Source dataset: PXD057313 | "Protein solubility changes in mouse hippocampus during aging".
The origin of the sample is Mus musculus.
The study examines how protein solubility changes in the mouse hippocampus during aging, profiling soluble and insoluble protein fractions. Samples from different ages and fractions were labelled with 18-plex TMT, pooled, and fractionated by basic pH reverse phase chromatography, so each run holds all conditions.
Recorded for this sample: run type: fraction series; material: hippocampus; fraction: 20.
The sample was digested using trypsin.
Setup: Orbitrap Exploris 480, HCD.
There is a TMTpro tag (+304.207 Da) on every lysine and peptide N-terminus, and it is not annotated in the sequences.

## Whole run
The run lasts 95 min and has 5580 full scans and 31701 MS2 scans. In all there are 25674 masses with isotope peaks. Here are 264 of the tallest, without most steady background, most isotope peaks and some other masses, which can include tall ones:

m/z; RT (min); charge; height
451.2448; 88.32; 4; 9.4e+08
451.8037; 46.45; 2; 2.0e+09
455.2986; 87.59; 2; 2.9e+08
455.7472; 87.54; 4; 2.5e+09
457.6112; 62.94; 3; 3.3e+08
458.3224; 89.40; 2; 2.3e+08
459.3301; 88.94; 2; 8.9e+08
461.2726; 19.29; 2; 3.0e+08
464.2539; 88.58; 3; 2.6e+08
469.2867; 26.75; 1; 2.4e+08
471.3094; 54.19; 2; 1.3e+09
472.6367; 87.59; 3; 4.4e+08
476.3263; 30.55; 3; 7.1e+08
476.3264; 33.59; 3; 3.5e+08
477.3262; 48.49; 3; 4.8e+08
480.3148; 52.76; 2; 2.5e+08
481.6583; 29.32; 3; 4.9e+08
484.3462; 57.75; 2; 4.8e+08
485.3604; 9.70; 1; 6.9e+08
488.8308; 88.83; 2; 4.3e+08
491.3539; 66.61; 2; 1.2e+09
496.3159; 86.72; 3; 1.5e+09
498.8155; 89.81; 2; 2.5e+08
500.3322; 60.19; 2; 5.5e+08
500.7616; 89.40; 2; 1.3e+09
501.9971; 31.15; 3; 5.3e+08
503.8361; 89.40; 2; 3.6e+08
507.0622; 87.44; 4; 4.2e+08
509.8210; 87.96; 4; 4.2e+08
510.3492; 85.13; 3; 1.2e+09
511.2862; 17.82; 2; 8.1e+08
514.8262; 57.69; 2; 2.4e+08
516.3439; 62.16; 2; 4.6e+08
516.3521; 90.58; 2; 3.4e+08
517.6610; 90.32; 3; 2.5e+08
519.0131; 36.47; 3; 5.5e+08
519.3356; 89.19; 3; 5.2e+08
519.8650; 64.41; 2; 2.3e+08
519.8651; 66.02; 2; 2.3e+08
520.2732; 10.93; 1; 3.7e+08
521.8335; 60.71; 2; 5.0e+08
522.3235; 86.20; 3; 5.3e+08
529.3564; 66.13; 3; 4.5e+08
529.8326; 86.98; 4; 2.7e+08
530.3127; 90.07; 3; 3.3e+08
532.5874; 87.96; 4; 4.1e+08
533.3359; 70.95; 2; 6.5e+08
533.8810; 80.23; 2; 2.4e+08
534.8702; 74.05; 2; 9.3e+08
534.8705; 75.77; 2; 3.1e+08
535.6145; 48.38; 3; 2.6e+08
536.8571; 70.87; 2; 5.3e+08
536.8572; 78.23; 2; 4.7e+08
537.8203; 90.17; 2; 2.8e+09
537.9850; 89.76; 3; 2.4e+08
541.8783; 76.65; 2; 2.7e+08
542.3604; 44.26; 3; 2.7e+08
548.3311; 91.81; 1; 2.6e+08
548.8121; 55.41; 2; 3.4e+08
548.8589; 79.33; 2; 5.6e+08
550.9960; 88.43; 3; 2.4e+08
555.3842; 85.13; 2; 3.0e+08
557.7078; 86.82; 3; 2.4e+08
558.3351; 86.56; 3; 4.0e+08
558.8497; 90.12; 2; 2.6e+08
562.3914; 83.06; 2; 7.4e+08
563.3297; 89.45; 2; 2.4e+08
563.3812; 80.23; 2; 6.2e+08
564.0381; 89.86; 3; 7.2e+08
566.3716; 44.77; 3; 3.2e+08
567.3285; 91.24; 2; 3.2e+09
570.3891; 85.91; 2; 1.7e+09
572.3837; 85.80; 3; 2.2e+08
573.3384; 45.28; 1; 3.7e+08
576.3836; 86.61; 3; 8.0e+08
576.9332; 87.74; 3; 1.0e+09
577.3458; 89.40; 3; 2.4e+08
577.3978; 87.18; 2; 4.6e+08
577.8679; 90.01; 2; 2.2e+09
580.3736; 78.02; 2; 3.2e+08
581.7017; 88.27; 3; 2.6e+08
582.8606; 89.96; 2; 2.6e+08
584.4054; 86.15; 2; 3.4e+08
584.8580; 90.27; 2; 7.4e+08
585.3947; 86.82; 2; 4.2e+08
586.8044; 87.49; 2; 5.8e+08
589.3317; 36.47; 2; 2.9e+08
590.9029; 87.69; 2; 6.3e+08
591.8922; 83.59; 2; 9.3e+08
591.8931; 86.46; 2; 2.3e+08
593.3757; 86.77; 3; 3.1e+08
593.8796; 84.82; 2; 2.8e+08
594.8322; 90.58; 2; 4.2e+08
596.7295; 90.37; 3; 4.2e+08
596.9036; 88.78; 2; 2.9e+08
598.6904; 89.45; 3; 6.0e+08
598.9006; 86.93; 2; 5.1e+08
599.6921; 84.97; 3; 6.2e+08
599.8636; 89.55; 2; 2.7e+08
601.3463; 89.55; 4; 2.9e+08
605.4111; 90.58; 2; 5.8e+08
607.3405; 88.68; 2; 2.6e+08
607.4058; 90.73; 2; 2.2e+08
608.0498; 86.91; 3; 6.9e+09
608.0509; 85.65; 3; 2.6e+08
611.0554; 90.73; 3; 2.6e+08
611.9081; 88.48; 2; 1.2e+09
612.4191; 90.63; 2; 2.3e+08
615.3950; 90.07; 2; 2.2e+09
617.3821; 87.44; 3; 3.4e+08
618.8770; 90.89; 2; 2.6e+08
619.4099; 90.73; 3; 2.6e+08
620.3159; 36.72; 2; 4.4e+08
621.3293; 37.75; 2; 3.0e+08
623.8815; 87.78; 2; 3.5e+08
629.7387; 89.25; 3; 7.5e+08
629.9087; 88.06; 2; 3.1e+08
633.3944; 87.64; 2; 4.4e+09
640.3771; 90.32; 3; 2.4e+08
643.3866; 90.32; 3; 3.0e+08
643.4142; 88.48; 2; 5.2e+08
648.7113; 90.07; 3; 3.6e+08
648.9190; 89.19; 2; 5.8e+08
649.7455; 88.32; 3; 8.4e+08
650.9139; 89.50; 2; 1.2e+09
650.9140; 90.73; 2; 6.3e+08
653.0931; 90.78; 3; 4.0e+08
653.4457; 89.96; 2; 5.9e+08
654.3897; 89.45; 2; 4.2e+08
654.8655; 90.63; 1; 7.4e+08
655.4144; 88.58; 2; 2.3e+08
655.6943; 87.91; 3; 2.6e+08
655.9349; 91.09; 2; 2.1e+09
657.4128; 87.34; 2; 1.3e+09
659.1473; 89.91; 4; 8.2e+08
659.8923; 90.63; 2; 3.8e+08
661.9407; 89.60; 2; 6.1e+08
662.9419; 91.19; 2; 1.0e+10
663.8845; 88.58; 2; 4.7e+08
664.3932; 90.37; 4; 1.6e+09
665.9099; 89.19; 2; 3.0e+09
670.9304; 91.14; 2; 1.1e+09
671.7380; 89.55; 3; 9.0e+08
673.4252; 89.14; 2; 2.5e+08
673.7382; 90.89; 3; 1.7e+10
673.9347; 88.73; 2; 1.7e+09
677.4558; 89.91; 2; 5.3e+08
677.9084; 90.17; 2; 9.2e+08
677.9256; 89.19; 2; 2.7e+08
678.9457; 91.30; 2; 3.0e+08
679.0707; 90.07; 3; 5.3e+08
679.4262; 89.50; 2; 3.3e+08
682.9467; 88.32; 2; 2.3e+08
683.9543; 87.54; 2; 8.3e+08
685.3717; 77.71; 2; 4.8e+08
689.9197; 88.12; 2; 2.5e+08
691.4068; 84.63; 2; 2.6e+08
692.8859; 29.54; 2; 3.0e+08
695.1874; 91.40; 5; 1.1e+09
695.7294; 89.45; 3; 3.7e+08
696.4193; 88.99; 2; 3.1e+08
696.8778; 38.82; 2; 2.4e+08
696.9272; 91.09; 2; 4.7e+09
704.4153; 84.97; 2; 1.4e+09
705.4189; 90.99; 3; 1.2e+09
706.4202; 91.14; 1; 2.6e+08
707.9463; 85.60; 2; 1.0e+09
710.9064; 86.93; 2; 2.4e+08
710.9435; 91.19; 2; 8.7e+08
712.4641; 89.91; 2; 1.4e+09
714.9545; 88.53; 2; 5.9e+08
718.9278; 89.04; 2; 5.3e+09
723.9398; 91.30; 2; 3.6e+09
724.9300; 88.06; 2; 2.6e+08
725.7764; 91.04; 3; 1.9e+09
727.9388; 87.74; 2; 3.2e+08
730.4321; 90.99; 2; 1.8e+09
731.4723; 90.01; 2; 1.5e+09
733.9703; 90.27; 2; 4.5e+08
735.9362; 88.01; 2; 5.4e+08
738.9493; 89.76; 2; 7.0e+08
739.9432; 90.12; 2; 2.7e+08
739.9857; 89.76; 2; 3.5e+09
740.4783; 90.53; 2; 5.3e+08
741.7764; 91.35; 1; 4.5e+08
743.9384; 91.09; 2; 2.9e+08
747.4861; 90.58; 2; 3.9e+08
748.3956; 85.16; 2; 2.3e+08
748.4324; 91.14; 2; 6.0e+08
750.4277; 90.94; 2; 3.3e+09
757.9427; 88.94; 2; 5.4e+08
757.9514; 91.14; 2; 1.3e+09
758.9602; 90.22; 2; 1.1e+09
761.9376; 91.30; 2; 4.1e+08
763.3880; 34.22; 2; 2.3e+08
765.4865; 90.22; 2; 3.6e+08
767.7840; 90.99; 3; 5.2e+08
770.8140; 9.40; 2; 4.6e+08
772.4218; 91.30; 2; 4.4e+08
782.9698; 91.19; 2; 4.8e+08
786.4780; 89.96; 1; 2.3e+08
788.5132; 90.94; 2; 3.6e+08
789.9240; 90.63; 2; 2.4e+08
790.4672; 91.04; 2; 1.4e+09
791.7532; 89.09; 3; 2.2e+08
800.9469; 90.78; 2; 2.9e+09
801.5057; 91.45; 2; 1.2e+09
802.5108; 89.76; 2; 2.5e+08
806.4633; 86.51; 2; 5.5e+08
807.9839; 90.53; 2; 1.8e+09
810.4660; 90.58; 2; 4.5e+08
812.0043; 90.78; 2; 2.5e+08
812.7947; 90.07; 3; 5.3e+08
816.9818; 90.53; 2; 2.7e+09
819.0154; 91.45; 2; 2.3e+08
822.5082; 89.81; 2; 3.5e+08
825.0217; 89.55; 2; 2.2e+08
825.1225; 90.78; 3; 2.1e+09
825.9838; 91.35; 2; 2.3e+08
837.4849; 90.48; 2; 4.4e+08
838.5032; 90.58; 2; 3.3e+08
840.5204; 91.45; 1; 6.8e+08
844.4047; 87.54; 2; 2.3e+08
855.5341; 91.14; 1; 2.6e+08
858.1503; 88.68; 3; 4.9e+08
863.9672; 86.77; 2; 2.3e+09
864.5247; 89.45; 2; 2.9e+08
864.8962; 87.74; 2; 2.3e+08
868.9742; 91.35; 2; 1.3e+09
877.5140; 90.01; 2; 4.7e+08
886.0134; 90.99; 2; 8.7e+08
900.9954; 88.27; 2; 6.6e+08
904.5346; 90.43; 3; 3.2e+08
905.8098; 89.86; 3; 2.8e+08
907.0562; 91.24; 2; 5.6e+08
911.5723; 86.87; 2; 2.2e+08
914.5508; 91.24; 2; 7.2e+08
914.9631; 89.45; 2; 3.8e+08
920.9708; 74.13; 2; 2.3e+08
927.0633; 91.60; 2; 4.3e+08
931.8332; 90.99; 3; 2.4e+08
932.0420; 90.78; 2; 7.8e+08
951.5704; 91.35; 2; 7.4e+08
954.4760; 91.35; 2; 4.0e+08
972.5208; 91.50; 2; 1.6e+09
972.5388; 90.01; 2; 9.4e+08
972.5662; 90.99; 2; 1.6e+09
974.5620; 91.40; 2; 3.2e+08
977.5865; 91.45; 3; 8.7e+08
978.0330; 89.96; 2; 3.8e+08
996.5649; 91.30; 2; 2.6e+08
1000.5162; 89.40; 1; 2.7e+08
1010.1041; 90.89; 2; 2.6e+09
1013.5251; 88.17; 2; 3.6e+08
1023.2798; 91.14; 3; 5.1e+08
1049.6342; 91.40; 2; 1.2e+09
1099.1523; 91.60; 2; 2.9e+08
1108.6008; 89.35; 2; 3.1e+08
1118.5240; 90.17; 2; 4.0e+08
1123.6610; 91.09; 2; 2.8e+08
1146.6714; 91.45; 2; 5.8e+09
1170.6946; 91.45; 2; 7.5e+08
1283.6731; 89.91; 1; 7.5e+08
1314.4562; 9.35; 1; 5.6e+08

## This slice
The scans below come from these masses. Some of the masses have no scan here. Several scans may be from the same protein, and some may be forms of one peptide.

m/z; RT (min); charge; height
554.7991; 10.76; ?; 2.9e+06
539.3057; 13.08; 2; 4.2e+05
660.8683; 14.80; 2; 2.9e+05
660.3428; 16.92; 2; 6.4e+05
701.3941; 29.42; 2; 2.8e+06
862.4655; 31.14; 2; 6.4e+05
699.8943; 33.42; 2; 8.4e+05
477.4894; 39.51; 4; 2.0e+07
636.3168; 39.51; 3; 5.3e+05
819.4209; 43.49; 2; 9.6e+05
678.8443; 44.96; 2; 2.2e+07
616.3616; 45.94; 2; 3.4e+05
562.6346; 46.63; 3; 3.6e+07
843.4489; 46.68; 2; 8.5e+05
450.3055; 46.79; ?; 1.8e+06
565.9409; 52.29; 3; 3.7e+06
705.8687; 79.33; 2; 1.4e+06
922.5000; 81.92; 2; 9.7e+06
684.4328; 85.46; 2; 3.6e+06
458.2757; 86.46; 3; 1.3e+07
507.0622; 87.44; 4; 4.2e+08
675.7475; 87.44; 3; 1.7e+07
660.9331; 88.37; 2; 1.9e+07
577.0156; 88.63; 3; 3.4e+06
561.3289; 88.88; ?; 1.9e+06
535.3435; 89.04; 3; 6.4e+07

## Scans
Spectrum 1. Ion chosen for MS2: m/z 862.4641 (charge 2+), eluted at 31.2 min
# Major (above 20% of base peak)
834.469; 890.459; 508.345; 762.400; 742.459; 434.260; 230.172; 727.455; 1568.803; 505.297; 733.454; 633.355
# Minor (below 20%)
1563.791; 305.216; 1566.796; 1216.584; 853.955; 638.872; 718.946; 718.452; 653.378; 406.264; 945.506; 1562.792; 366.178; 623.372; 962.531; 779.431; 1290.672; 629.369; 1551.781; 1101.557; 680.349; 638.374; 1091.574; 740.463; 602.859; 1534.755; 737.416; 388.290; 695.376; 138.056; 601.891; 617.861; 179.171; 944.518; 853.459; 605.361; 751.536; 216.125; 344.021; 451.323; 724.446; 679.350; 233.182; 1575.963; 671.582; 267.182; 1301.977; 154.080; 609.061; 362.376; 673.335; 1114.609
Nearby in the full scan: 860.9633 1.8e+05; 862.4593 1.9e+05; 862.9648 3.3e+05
Suggested sequence: EAQEQPNDGK
Est. probability: 99%
Peak assignments: [(305.216, "cleaved tag"), (406.264, "a1"), (434.260, "b1"), (451.323, "y1"), (505.297, "b2"), (508.345, "y2"), (605.361, "a3"), (623.372, "y3"), (633.355, "b3"), (737.416, "y4"), (762.400, "b4"), (834.469, "y5"), (853.459, "precursor-H2O++"), (853.955, "precursor-NH3++"), (890.459, "b5"), (944.518, "y6-H2O"), (945.506, "y6-NH3"), (962.531, "y6"), (1091.574, "y7"), (1101.557, "b7"), (1216.584, "b8"), (1290.672, "y9")]

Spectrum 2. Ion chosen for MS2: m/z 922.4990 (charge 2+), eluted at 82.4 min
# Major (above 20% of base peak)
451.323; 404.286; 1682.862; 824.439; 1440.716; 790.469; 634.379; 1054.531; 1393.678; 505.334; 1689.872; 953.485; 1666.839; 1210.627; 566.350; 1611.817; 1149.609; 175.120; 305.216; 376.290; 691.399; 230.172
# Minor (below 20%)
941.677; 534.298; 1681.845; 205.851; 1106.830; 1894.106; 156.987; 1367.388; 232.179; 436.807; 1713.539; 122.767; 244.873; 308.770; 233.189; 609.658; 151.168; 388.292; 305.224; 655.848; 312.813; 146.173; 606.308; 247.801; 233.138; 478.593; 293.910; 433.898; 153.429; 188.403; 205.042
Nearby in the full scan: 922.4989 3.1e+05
Suggested sequence: VTEGVTEEEDK
Est. probability: 99%
Peak assignments: [(305.216, "cleaved tag"), (376.290, "a1"), (404.286, "b1"), (451.323, "y1"), (505.334, "b2"), (566.350, "y2"), (634.379, "b3"), (691.399, "b4"), (790.469, "b5"), (824.439, "y4"), (953.485, "y5"), (1054.531, "y6"), (1149.609, "b8"), (1210.627, "y8"), (1393.678, "b10"), (1440.716, "y10")]

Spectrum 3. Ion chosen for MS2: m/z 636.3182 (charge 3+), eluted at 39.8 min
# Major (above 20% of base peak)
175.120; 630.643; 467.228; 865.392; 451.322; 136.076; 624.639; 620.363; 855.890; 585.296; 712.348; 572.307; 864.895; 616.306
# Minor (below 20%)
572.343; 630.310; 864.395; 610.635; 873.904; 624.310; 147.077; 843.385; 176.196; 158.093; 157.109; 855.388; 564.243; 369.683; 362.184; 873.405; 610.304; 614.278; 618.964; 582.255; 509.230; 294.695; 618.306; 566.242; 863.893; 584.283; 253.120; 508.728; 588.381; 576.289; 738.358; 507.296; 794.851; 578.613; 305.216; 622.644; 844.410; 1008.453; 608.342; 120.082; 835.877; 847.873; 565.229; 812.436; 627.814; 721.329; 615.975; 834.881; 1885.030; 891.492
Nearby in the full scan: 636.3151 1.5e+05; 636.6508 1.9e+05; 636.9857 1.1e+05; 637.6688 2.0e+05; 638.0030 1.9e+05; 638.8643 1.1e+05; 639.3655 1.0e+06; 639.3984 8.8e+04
Suggested sequence: SIDRDYDRDYER
Est. probability: 99%
Peak assignments: [(136.076, "imm Y"), (157.109, "y1-H2O"), (158.093, "y1-NH3"), (175.120, "y1"), (305.216, "cleaved tag"), (369.683, "y5++"), (467.228, "y3"), (508.728, "y7++"), (509.230, "y7++ isotope"), (564.243, "y4-H2O"), (565.229, "y4-NH3"), (566.242, "y8++"), (576.289, "b7-H2O++"), (582.255, "y4"), (585.296, "b7++"), (620.363, "b3"), (630.310, "precursor-H2O+++"), (630.643, "precursor-NH3+++"), (712.348, "b9-NH3++"), (721.329, "y5-NH3"), (738.358, "y5"), (891.492, "b5")]

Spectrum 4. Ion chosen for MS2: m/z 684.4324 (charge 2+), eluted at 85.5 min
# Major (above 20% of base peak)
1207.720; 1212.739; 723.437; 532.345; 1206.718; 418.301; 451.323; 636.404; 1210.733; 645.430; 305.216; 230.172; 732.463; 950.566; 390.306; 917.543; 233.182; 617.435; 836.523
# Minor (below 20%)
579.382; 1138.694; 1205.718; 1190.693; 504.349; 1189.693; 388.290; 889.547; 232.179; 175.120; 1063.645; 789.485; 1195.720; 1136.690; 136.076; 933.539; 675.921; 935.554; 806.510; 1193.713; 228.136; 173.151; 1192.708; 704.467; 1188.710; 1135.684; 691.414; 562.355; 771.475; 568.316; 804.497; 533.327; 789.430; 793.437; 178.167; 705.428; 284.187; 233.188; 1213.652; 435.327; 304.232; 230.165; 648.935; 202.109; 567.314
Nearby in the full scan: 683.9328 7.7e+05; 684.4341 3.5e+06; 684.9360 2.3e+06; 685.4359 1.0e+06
Suggested sequence: INLSGQK
Est. probability: 85%
Runners-up: LNLSGQK (prob. 15%)
I/L variants: identical fragment masses.
Peak assignments under the best match: [(228.136, "internal NL"), (305.216, "cleaved tag"), (390.306, "a1"), (418.301, "b1"), (451.323, "y1"), (504.349, "a2"), (532.345, "b2"), (562.355, "y2-NH3"), (579.382, "y2"), (617.435, "a3"), (636.404, "y3"), (645.430, "b3"), (675.921, "precursor-NH3++"), (704.467, "a4"), (705.428, "y4-H2O"), (723.437, "y4"), (732.463, "b4"), (771.475, "b5-H2O"), (789.485, "b5"), (836.523, "y5"), (889.547, "a6"), (917.543, "b6"), (933.539, "y6-NH3"), (950.566, "y6")]

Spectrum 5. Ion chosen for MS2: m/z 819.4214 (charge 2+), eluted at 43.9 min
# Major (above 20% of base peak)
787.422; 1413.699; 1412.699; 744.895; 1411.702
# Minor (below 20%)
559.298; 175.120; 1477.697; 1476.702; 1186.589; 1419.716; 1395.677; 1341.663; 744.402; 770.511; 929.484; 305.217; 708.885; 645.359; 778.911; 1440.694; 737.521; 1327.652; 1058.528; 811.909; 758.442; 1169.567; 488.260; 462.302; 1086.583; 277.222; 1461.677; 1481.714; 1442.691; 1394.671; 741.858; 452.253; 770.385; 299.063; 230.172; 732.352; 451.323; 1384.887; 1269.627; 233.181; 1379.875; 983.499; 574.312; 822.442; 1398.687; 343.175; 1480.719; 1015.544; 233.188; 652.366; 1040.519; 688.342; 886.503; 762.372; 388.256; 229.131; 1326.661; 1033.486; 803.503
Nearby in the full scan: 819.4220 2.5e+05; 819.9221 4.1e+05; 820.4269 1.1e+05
Suggested sequence: M(+15.99)QELQEAQNAR
Est. probability: 90%
Peak assignments: [(175.120, "y1"), (229.131, "y2-NH3"), (305.217, "cleaved tag"), (343.175, "y3-NH3"), (452.253, "b1"), (488.260, "y4"), (559.298, "y5"), (645.359, "b3-CH4SO"), (688.342, "y6"), (758.442, "b4-CH4SO"), (787.422, "precursor-CH4SO++"), (822.442, "b4"), (886.503, "b5-CH4SO"), (929.484, "y8"), (1015.544, "b6-CH4SO"), (1040.519, "y9-H2O"), (1058.528, "y9"), (1086.583, "b7-CH4SO"), (1169.567, "y10-NH3"), (1186.589, "y10")]

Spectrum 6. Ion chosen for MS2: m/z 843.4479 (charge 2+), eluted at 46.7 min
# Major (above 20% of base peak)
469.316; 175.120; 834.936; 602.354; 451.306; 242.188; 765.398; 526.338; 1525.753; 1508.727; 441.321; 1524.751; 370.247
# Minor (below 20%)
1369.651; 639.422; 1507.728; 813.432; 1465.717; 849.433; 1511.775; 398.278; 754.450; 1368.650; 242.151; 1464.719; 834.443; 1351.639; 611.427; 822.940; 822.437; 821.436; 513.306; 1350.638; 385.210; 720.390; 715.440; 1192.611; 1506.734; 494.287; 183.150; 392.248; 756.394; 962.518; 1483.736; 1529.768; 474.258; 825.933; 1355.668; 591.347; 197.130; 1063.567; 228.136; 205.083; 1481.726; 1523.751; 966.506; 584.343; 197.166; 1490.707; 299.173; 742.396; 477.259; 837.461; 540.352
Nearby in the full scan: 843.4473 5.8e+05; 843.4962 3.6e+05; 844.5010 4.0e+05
Suggested sequence: SAQEEITEYRR
Est. probability: 99%
Peak assignments: [(175.120, "y1"), (392.248, "b1"), (477.259, "y3-NH3"), (494.287, "y3"), (591.347, "b3"), (720.390, "b4"), (756.394, "b10++"), (821.436, "a5"), (822.437, "a5 isotope"), (834.443, "precursor-H2O++"), (834.936, "precursor-NH3++"), (837.461, "y6"), (849.433, "b5"), (962.518, "b6"), (966.506, "y7"), (1063.567, "b7"), (1192.611, "b8"), (1355.668, "b9"), (1511.775, "b10")]

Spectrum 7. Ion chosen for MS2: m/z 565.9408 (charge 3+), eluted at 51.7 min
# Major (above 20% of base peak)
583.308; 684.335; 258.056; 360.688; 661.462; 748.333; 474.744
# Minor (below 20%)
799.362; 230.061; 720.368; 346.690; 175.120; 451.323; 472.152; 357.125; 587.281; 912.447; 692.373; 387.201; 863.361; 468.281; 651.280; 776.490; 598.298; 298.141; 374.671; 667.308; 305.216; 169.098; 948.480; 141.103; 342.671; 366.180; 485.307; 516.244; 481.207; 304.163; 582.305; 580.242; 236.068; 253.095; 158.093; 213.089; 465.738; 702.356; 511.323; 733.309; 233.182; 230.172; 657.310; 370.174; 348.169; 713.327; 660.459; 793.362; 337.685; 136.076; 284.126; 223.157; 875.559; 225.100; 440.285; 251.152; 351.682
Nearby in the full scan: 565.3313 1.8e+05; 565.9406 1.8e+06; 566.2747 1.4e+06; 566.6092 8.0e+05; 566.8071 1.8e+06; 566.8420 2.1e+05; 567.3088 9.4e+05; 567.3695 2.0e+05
Suggested sequence: YDHLDPAEM(+15.99)ER
Est. probability: 99%
Peak assignments: [(136.076, "imm Y"), (141.103, "internal PA-CO"), (158.093, "y1-NH3"), (169.098, "internal PA"), (175.120, "y1"), (213.089, "internal DP"), (223.157, "internal HL-CO"), (225.100, "internal DH-CO"), (251.152, "internal HL"), (253.095, "internal DH"), (284.126, "internal DPA"), (298.141, "internal PAE"), (304.163, "y2"), (305.216, "cleaved tag"), (342.671, "y6-CH4SO++"), (351.682, "b3-H2O++"), (360.688, "b3++"), (366.180, "internal DHL"), (374.671, "y6++"), (387.201, "y3-CH4SO"), (440.285, "a1"), (465.738, "b5-H2O++"), (468.281, "b1"), (474.744, "b5++"), (481.207, "internal DHLD"), (516.244, "y4-CH4SO"), (580.242, "y4"), (583.308, "b2"), (587.281, "y5-CH4SO"), (651.280, "y5"), (684.335, "y6-CH4SO"), (692.373, "a3"), (702.356, "b3-H2O"), (720.368, "b3"), (748.333, "y6"), (799.362, "y7-CH4SO"), (863.361, "y7"), (912.447, "y8-CH4SO"), (948.480, "b5")]

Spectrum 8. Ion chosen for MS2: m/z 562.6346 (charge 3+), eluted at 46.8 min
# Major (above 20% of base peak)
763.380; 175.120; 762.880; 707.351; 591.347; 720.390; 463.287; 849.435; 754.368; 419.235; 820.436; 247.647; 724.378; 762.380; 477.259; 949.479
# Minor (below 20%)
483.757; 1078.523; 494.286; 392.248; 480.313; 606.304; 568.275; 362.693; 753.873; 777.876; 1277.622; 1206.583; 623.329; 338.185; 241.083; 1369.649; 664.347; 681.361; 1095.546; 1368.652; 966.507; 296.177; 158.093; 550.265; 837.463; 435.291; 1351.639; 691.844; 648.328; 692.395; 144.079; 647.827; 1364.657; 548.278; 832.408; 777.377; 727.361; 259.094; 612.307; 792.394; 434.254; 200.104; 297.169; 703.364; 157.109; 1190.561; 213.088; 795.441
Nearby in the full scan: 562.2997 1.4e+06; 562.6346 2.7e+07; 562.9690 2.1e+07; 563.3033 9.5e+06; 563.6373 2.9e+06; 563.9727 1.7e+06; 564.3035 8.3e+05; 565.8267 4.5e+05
The same neutral mass as scan 6, at another charge and at about the same time. Shared peaks include scan 6's b1, b3, b4, b5, y1, y3, y6 and y7.
Suggested sequence: SAQEEITEYRR
Est. probability: 99%
Peak assignments: [(157.109, "y1-H2O"), (158.093, "y1-NH3"), (175.120, "y1"), (200.104, "internal AQ"), (241.083, "internal EE-H2O"), (247.647, "y3++"), (259.094, "internal EE"), (362.693, "y5++"), (392.248, "b1"), (419.235, "y6++"), (435.291, "a2"), (463.287, "b2"), (477.259, "y3-NH3"), (483.757, "y7++"), (494.286, "y3"), (548.278, "y8++"), (550.265, "internal TEYR"), (591.347, "b3"), (606.304, "y4-NH3"), (612.307, "y9++"), (623.329, "y4"), (647.827, "y10++"), (648.328, "y10++ isotope"), (692.395, "a4"), (703.364, "b4-NH3"), (707.351, "y5-NH3"), (720.390, "b4"), (724.378, "y5"), (820.436, "y6-NH3"), (832.408, "b5-NH3"), (837.463, "y6"), (849.435, "b5"), (949.479, "y7-NH3"), (966.507, "y7"), (1078.523, "y8-NH3"), (1095.546, "y8"), (1206.583, "y9-NH3"), (1277.622, "y10-NH3")]

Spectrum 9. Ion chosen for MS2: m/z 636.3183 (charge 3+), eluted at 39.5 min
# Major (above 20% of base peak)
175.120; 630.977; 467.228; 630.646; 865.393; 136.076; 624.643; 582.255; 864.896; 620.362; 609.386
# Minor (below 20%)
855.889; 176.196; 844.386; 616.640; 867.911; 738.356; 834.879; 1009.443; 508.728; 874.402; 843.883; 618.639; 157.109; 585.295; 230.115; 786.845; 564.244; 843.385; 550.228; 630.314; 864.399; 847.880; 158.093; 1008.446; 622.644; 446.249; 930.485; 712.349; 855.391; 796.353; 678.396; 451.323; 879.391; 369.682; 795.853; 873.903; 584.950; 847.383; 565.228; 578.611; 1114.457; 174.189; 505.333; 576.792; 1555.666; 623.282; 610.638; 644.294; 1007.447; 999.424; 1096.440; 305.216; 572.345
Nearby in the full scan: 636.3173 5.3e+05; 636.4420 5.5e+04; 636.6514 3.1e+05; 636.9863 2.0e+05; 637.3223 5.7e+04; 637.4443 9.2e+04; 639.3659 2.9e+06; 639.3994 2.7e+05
Same precursor as scan 3 and at about the same time. Recurring here: scan 3's b3, b7++, y1, y3, y4, y5, y5++ and y7++.
Suggested sequence: SIDRDYDRDYER
Est. probability: 99%
Peak assignments: [(136.076, "imm Y"), (157.109, "y1-H2O"), (158.093, "y1-NH3"), (175.120, "y1"), (305.216, "cleaved tag"), (369.682, "y5++"), (446.249, "b5++"), (467.228, "y3"), (505.333, "b2"), (508.728, "y7++"), (550.228, "internal DRDY"), (564.244, "y4-H2O"), (565.228, "y4-NH3"), (582.255, "y4"), (585.295, "b7++"), (620.362, "b3"), (630.314, "precursor-H2O+++"), (630.646, "precursor-NH3+++"), (630.977, "precursor-NH3+++ isotope"), (644.294, "y9++"), (712.349, "b9-NH3++"), (738.356, "y5"), (999.424, "y7-NH3"), (1114.457, "y8-NH3")]

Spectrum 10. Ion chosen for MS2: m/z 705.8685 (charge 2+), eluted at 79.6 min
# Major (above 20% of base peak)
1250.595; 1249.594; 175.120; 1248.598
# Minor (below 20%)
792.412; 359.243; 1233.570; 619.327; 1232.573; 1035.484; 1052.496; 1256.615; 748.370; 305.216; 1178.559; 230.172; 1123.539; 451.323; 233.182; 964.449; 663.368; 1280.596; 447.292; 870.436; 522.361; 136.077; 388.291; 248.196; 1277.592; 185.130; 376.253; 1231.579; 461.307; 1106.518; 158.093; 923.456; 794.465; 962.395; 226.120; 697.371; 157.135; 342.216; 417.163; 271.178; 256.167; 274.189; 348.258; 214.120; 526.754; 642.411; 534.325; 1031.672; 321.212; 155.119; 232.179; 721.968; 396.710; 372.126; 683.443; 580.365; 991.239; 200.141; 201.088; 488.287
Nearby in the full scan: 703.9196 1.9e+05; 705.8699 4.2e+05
Suggested sequence: AASEEMEALR
Est. probability: 99%
Peak assignments: [(158.093, "y1-NH3"), (175.120, "y1"), (271.178, "y2-NH3"), (305.216, "cleaved tag"), (342.216, "y3-NH3"), (348.258, "a1"), (359.243, "y3"), (376.253, "b1"), (417.163, "internal ASEE"), (447.292, "b2"), (488.287, "y4"), (534.325, "b3"), (619.327, "y5"), (663.368, "b4"), (748.370, "y6"), (792.412, "b5"), (923.456, "b6"), (964.449, "y8"), (1035.484, "y9"), (1052.496, "b7"), (1123.539, "b8")]

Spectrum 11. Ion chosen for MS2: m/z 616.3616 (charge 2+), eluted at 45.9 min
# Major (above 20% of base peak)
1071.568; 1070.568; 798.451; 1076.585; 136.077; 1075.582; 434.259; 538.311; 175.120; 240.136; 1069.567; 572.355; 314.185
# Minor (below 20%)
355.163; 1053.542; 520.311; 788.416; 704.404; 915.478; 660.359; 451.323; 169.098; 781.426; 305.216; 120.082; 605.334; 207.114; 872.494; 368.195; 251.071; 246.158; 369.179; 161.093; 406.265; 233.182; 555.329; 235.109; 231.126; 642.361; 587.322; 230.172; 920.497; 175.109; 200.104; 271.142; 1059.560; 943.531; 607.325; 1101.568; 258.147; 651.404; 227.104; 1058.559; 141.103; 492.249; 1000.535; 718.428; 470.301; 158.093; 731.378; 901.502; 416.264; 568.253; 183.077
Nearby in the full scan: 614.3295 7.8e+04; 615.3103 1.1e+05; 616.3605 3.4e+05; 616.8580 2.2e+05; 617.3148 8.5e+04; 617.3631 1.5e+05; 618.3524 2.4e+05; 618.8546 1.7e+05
Suggested sequence: EPEALGRR
Est. probability: 50%
Runners-up: anything else (prob. 50%)
Peak assignments: [(158.093, "y1-NH3"), (175.120, "y1"), (305.216, "cleaved tag"), (406.265, "a1"), (434.259, "b1"), (555.329, "y5-NH3"), (572.355, "y5"), (660.359, "b3"), (731.378, "b4"), (781.426, "y7-NH3"), (798.451, "y7"), (901.502, "b6")]

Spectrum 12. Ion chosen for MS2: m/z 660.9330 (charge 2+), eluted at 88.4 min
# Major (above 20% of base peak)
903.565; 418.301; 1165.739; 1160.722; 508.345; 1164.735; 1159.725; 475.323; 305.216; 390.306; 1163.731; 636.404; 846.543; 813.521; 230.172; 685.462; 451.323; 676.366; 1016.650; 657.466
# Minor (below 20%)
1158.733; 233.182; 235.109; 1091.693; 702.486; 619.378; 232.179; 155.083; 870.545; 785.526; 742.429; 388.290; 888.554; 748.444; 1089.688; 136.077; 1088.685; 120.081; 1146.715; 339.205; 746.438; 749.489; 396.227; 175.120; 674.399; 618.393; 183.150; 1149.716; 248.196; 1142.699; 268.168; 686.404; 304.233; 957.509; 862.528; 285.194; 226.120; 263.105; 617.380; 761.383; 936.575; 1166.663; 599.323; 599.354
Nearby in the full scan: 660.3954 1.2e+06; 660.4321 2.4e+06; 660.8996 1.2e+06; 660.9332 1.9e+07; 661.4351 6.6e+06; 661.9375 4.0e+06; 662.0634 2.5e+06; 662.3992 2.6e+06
Suggested sequence: LGPLQGK
Est. probability: 99%
Peak assignments: [(155.083, "internal GP"), (268.168, "internal GPL"), (305.216, "cleaved tag"), (339.205, "internal PLQ"), (390.306, "a1"), (396.227, "internal GPLQ"), (418.301, "b1"), (451.323, "y1"), (475.323, "b2"), (508.345, "y2"), (618.393, "y3-H2O"), (619.378, "y3-NH3"), (636.404, "y3"), (657.466, "a4"), (685.462, "b4"), (749.489, "y4"), (785.526, "a5"), (813.521, "b5"), (846.543, "y5"), (870.545, "b6"), (903.565, "y6")]

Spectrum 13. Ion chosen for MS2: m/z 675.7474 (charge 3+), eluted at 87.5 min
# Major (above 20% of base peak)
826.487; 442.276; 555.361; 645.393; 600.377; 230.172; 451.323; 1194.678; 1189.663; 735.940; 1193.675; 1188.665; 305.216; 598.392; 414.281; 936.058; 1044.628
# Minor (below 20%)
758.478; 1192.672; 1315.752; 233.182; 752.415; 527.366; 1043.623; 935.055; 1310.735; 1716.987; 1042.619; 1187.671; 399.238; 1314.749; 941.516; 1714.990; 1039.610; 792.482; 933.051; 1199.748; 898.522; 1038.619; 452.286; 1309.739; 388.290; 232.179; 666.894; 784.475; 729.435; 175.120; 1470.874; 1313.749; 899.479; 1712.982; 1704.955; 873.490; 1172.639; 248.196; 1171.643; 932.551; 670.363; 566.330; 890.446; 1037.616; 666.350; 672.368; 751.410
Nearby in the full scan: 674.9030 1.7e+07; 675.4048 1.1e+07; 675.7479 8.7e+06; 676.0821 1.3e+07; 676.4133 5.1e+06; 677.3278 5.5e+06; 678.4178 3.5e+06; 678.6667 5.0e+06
Suggested sequence: HLPKDPMFK
Est. probability: 99%
Peak assignments: [(305.216, "cleaved tag"), (414.281, "a1"), (442.276, "b1"), (451.323, "y1"), (527.366, "a2"), (555.361, "b2"), (598.392, "y2"), (600.377, "b5++"), (645.393, "internal PKD"), (729.435, "y3"), (735.940, "y7++"), (758.478, "internal LPKD"), (792.482, "y8++"), (826.487, "y4"), (873.490, "internal PKDPM"), (941.516, "y5"), (1199.748, "b5"), (1470.874, "y7")]

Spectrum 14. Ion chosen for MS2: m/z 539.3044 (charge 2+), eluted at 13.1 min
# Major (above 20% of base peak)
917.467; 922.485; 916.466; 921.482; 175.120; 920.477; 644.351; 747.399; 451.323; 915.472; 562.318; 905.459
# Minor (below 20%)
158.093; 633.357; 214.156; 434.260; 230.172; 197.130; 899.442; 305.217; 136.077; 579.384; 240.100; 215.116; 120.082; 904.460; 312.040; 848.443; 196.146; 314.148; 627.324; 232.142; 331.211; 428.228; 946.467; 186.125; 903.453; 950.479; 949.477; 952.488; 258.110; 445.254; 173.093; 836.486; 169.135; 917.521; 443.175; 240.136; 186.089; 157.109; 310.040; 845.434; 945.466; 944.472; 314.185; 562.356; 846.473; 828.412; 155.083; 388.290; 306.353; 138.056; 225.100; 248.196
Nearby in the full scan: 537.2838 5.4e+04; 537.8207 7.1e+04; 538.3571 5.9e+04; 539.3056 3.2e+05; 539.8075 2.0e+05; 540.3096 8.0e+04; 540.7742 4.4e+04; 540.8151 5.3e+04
Suggested sequence: EQANVGR
Est. probability: 99%
Peak assignments: [(157.109, "y1-H2O"), (158.093, "y1-NH3"), (175.120, "y1"), (215.116, "y2-NH3"), (232.142, "y2"), (305.217, "cleaved tag"), (314.148, "internal QAN"), (314.185, "y3-NH3"), (331.211, "y3"), (428.228, "y4-NH3"), (434.260, "b1"), (445.254, "y4"), (562.318, "b2"), (627.324, "y6-NH3"), (633.357, "b3"), (644.351, "y6"), (747.399, "b4"), (846.473, "b5")]

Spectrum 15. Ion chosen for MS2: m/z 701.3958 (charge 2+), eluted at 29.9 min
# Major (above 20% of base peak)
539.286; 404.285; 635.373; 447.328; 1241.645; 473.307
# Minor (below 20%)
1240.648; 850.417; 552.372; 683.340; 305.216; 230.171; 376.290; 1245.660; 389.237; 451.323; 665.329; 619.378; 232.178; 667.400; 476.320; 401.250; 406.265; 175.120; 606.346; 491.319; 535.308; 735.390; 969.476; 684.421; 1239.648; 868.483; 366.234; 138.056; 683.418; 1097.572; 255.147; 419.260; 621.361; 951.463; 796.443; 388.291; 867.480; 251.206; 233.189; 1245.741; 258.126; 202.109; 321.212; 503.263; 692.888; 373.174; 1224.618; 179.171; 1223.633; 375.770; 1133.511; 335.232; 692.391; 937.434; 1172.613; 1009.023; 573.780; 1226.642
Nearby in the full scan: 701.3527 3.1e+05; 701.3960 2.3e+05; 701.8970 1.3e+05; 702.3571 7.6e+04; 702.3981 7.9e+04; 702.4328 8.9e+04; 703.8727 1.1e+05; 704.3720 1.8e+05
Suggested sequence: TEAEDTK
Est. probability: 90%
Peak assignments: [(305.216, "cleaved tag"), (406.265, "b1"), (451.323, "y1"), (535.308, "b2"), (552.372, "y2"), (606.346, "b3"), (667.400, "y3"), (692.391, "precursor-H2O++"), (692.888, "precursor-H2O++ isotope"), (735.390, "b4"), (796.443, "y4"), (850.417, "b5"), (867.480, "y5"), (951.463, "b6")]

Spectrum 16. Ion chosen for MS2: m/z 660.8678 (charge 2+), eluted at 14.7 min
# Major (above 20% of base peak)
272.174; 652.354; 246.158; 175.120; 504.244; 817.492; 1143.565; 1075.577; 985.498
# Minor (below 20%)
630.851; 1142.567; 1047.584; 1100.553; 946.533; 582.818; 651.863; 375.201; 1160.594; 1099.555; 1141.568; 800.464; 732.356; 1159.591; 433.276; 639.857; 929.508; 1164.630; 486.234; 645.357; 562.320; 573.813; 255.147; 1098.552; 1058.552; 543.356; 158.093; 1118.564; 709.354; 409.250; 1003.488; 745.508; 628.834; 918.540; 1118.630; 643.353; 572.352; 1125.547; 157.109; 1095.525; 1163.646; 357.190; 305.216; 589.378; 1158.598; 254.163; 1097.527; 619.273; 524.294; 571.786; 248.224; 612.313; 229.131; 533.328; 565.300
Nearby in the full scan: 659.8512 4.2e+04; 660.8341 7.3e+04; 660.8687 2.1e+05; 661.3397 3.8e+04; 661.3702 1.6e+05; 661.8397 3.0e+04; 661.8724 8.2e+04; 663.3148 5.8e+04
Suggested sequence: QRLDEEAR
Est. probability: 99%
Peak assignments: [(157.109, "y1-H2O"), (158.093, "y1-NH3"), (175.120, "y1"), (229.131, "y2-NH3"), (246.158, "y2"), (305.216, "cleaved tag"), (357.190, "y3-H2O"), (375.201, "y3"), (409.250, "b4++"), (433.276, "b1"), (486.234, "y4-H2O"), (504.244, "y4"), (565.300, "b7-NH3++"), (572.352, "b2-NH3"), (573.813, "b7++"), (589.378, "b2"), (619.273, "y5"), (651.863, "precursor-H2O++"), (652.354, "precursor-NH3++"), (732.356, "y6"), (800.464, "b4-NH3"), (817.492, "b4"), (918.540, "a5"), (929.508, "b5-NH3"), (946.533, "b5"), (1047.584, "a6"), (1058.552, "b6-NH3"), (1075.577, "b6")]

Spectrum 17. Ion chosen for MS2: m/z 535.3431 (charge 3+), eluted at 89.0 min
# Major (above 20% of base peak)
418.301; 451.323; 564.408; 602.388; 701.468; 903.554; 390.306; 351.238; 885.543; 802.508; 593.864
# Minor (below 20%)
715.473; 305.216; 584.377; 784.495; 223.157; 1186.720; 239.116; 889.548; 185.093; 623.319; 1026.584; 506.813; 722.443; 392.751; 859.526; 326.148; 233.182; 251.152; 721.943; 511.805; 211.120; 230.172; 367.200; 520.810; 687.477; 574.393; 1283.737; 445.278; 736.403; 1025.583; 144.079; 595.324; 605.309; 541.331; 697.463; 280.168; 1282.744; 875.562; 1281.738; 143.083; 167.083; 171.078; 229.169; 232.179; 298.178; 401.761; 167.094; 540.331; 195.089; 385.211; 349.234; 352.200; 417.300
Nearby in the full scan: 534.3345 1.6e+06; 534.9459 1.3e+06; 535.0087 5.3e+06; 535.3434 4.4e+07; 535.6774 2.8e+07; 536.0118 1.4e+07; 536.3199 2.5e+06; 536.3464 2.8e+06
Suggested sequence: IPSISTHIK
Est. probability: 99%
Peak assignments: [(167.083, "internal PS-H2O"), (185.093, "internal PS"), (211.120, "internal TH-CO"), (223.157, "internal HI-CO"), (239.116, "internal TH"), (251.152, "internal HI"), (280.168, "internal PSI-H2O"), (298.178, "internal PSI"), (305.216, "cleaved tag"), (326.148, "internal STH"), (351.238, "y3++"), (352.200, "internal THI"), (385.211, "internal PSIS"), (390.306, "a1"), (401.761, "y4++"), (418.301, "b1"), (445.278, "y5++"), (451.323, "y1"), (511.805, "b7-H2O++"), (520.810, "b7++"), (564.408, "y2"), (574.393, "a3"), (584.377, "b3-H2O"), (593.864, "y8++"), (602.388, "b3"), (623.319, "internal PSISTH"), (687.477, "a4"), (697.463, "b4-H2O"), (701.468, "y3"), (715.473, "b4"), (784.495, "b5-H2O"), (802.508, "b5"), (875.562, "a6"), (885.543, "b6-H2O"), (889.548, "y5"), (903.554, "b6"), (1186.720, "y8")]

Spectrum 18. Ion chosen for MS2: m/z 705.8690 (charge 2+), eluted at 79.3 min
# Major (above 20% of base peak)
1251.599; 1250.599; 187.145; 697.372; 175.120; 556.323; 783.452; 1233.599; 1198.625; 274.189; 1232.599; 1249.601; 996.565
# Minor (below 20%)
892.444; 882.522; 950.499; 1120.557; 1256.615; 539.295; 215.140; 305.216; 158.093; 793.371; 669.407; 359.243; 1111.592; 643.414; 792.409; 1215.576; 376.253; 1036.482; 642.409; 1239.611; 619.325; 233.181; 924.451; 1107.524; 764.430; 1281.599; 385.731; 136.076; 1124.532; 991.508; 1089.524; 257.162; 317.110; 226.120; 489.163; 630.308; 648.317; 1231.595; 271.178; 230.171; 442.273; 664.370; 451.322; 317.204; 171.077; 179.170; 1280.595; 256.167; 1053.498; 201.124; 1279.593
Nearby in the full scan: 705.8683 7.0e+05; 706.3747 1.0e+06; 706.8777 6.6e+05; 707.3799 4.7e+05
Same precursor as scan 10 and at about the same time. Shared peaks include that scan's b1, b5, y1, y3 and y5.
Suggested sequence: AASEEMEALR
Est. probability: 90%
Peak assignments: [(158.093, "y1-NH3"), (175.120, "y1"), (271.178, "y2-NH3"), (305.216, "cleaved tag"), (359.243, "y3"), (376.253, "b1"), (619.325, "y5"), (792.409, "b5")]

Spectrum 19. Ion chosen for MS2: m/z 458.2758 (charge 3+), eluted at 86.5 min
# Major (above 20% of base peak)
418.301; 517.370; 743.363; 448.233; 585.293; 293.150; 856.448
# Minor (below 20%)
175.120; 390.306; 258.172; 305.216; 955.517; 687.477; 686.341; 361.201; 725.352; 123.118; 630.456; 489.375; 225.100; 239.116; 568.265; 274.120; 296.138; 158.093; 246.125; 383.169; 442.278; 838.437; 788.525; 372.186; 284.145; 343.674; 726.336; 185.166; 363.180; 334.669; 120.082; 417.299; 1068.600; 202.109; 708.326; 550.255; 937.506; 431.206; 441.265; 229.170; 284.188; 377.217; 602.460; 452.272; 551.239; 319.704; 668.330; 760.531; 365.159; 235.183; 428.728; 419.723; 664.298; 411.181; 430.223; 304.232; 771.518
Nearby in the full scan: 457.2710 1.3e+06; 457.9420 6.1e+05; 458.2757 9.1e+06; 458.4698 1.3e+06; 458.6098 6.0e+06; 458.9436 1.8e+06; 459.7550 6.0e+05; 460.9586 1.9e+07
Suggested sequence: unassigned

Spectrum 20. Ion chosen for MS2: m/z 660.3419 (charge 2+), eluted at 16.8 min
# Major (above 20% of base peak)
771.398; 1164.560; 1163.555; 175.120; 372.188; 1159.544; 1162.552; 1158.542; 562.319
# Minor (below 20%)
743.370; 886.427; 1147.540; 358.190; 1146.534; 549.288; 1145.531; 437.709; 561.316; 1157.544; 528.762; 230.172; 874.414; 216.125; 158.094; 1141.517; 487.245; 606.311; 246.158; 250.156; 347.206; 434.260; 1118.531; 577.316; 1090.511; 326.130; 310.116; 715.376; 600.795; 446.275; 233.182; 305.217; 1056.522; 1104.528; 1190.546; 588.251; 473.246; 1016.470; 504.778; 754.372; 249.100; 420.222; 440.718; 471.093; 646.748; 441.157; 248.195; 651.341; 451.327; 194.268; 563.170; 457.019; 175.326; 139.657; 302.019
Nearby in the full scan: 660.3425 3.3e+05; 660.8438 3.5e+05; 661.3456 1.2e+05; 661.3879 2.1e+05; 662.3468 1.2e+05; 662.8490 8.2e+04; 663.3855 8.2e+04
Suggested sequence: EDGHMVTAR
Est. probability: 99%
Peak assignments: [(158.094, "y1-NH3"), (175.120, "y1"), (246.158, "y2"), (305.217, "cleaved tag"), (310.116, "internal DGH"), (326.130, "internal GHM"), (347.206, "y3"), (372.188, "b4++"), (434.260, "b1"), (437.709, "b5++"), (441.157, "internal DGHM"), (446.275, "y4"), (487.245, "b6++"), (528.762, "b7-H2O++"), (549.288, "b2"), (577.316, "y5"), (606.311, "b3"), (651.341, "precursor-H2O++"), (715.376, "a4"), (743.370, "b4"), (754.372, "y7-NH3"), (771.398, "y7"), (874.414, "b5"), (886.427, "y8"), (1056.522, "b7-H2O")]

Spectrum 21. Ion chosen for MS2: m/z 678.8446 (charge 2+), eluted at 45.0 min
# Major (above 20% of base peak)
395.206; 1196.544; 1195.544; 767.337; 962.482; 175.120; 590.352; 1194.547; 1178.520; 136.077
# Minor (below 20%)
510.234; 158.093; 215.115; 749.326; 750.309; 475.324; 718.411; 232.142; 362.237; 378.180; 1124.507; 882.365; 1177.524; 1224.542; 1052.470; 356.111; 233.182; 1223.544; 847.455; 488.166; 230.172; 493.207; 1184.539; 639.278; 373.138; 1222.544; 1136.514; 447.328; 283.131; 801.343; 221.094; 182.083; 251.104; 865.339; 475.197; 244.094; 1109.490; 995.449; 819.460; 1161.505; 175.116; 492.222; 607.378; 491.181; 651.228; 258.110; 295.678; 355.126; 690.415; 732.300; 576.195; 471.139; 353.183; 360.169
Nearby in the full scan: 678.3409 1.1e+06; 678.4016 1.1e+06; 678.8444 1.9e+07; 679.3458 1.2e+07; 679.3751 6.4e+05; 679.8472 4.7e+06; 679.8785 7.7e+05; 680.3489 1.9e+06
Suggested sequence: GLDQEDYGR
Est. probability: 99%
Peak assignments: [(136.077, "imm Y"), (158.093, "y1-NH3"), (175.120, "y1"), (215.115, "y2-NH3"), (221.094, "internal YG"), (232.142, "y2"), (244.094, "internal DQ"), (258.110, "internal QE"), (355.126, "internal DQE-H2O"), (362.237, "b1"), (373.138, "internal DQE"), (378.180, "y3-NH3"), (395.206, "y3"), (447.328, "a2"), (475.324, "b2"), (488.166, "internal DQED"), (492.222, "y4-H2O"), (493.207, "y4-NH3"), (510.234, "y4"), (590.352, "b3"), (639.278, "y5"), (690.415, "a4"), (718.411, "b4"), (749.326, "y6-H2O"), (750.309, "y6-NH3"), (767.337, "y6"), (819.460, "a5"), (847.455, "b5"), (865.339, "y7-NH3"), (882.365, "y7"), (962.482, "b6"), (995.449, "y8")]

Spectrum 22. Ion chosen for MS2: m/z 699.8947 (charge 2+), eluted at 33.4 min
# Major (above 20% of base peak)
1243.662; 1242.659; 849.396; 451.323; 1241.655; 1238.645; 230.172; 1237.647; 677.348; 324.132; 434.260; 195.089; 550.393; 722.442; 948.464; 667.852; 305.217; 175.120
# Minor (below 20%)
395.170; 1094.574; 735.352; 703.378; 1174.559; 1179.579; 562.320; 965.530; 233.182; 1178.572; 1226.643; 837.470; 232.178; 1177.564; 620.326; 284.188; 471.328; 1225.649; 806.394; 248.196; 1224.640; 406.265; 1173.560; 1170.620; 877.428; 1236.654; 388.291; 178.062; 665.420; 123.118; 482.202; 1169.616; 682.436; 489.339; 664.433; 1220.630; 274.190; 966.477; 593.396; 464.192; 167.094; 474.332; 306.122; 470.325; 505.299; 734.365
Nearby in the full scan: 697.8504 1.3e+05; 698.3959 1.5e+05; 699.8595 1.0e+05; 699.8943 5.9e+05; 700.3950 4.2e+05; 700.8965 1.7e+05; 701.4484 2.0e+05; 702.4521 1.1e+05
Suggested sequence: EADDAAAK
Est. probability: 99%
Peak assignments: [(305.217, "cleaved tag"), (406.265, "a1"), (434.260, "b1"), (451.323, "y1"), (505.299, "b2"), (593.396, "y3"), (620.326, "b3"), (664.433, "y4"), (735.352, "b4"), (806.394, "b5"), (877.428, "b6"), (948.464, "b7"), (965.530, "y7")]

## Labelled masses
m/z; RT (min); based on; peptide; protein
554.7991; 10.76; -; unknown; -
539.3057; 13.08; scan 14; EQANVGR; Robo1
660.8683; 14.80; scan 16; QRLDEEAR; Nefh
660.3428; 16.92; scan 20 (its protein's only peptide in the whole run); EDGHMVTAR; Mtarc2 (rests on one peptide)
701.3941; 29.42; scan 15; TEAEDTK; Nefh
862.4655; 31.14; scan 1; EAQEQPNDGK; Robo1
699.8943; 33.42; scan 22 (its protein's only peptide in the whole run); EADDAAAK; Smc2 (rests on one peptide)
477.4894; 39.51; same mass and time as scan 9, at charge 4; SIDRDYDRDYER; Tjp2
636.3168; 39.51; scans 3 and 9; SIDRDYDRDYER; Tjp2
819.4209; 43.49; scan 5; M(+15.99)QELQEAQNAR; Tjp2
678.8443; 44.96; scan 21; GLDQEDYGR; Tjp2
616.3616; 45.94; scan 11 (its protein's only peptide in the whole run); EPEALGRR (uncertain); Trcg1, if the peptide is right (rests on one peptide)
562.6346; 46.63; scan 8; SAQEEITEYRR; Nefh
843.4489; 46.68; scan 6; SAQEEITEYRR; Nefh
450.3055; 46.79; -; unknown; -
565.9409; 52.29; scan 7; YDHLDPAEM(+15.99)ER; Hspa4l
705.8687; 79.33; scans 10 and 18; AASEEMEALR; Dlg5
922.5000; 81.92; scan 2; VTEGVTEEEDK; Nefh
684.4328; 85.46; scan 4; INLSGQK; Dlg5 (or a close relative)
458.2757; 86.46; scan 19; unknown; -
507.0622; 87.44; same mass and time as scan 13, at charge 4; HLPKDPMFK; Cs
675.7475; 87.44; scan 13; HLPKDPMFK; Cs
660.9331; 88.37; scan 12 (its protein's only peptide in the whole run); LGPLQGK; Unc119 (rests on one peptide)
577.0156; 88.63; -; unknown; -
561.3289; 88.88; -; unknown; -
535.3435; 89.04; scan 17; IPSISTHIK; Nefh

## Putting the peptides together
- Scans 1 and 14: 2 peptides of Roundabout homolog 1 (Robo1, O89026). These scans cover residues 1513-1522 and 1579-1585 of its 1612 residues.
- Scans 2, 6, 8, 15, 16 and 17: 5 peptides of Neurofilament heavy polypeptide (Nefh, P19246). These scans cover residues 181-188, 311-321, 427-435, 464-474 and 990-996 of its 1090 residues.
- Scans 3, 5, 9 and 21: 3 peptides of Tight junction protein 2 (Tjp2, Q9Z0U1). These scans cover residues 177-185, 213-224 and 1074-1084 of its 1167 residues.
- Scans 4, 10 and 18: 2 peptides of Disks large homolog 5 (Dlg5, E9Q9R9). These scans cover residues 469-478 and 722-728 of its 1921 residues. 1 of the peptides could also come from a close relative.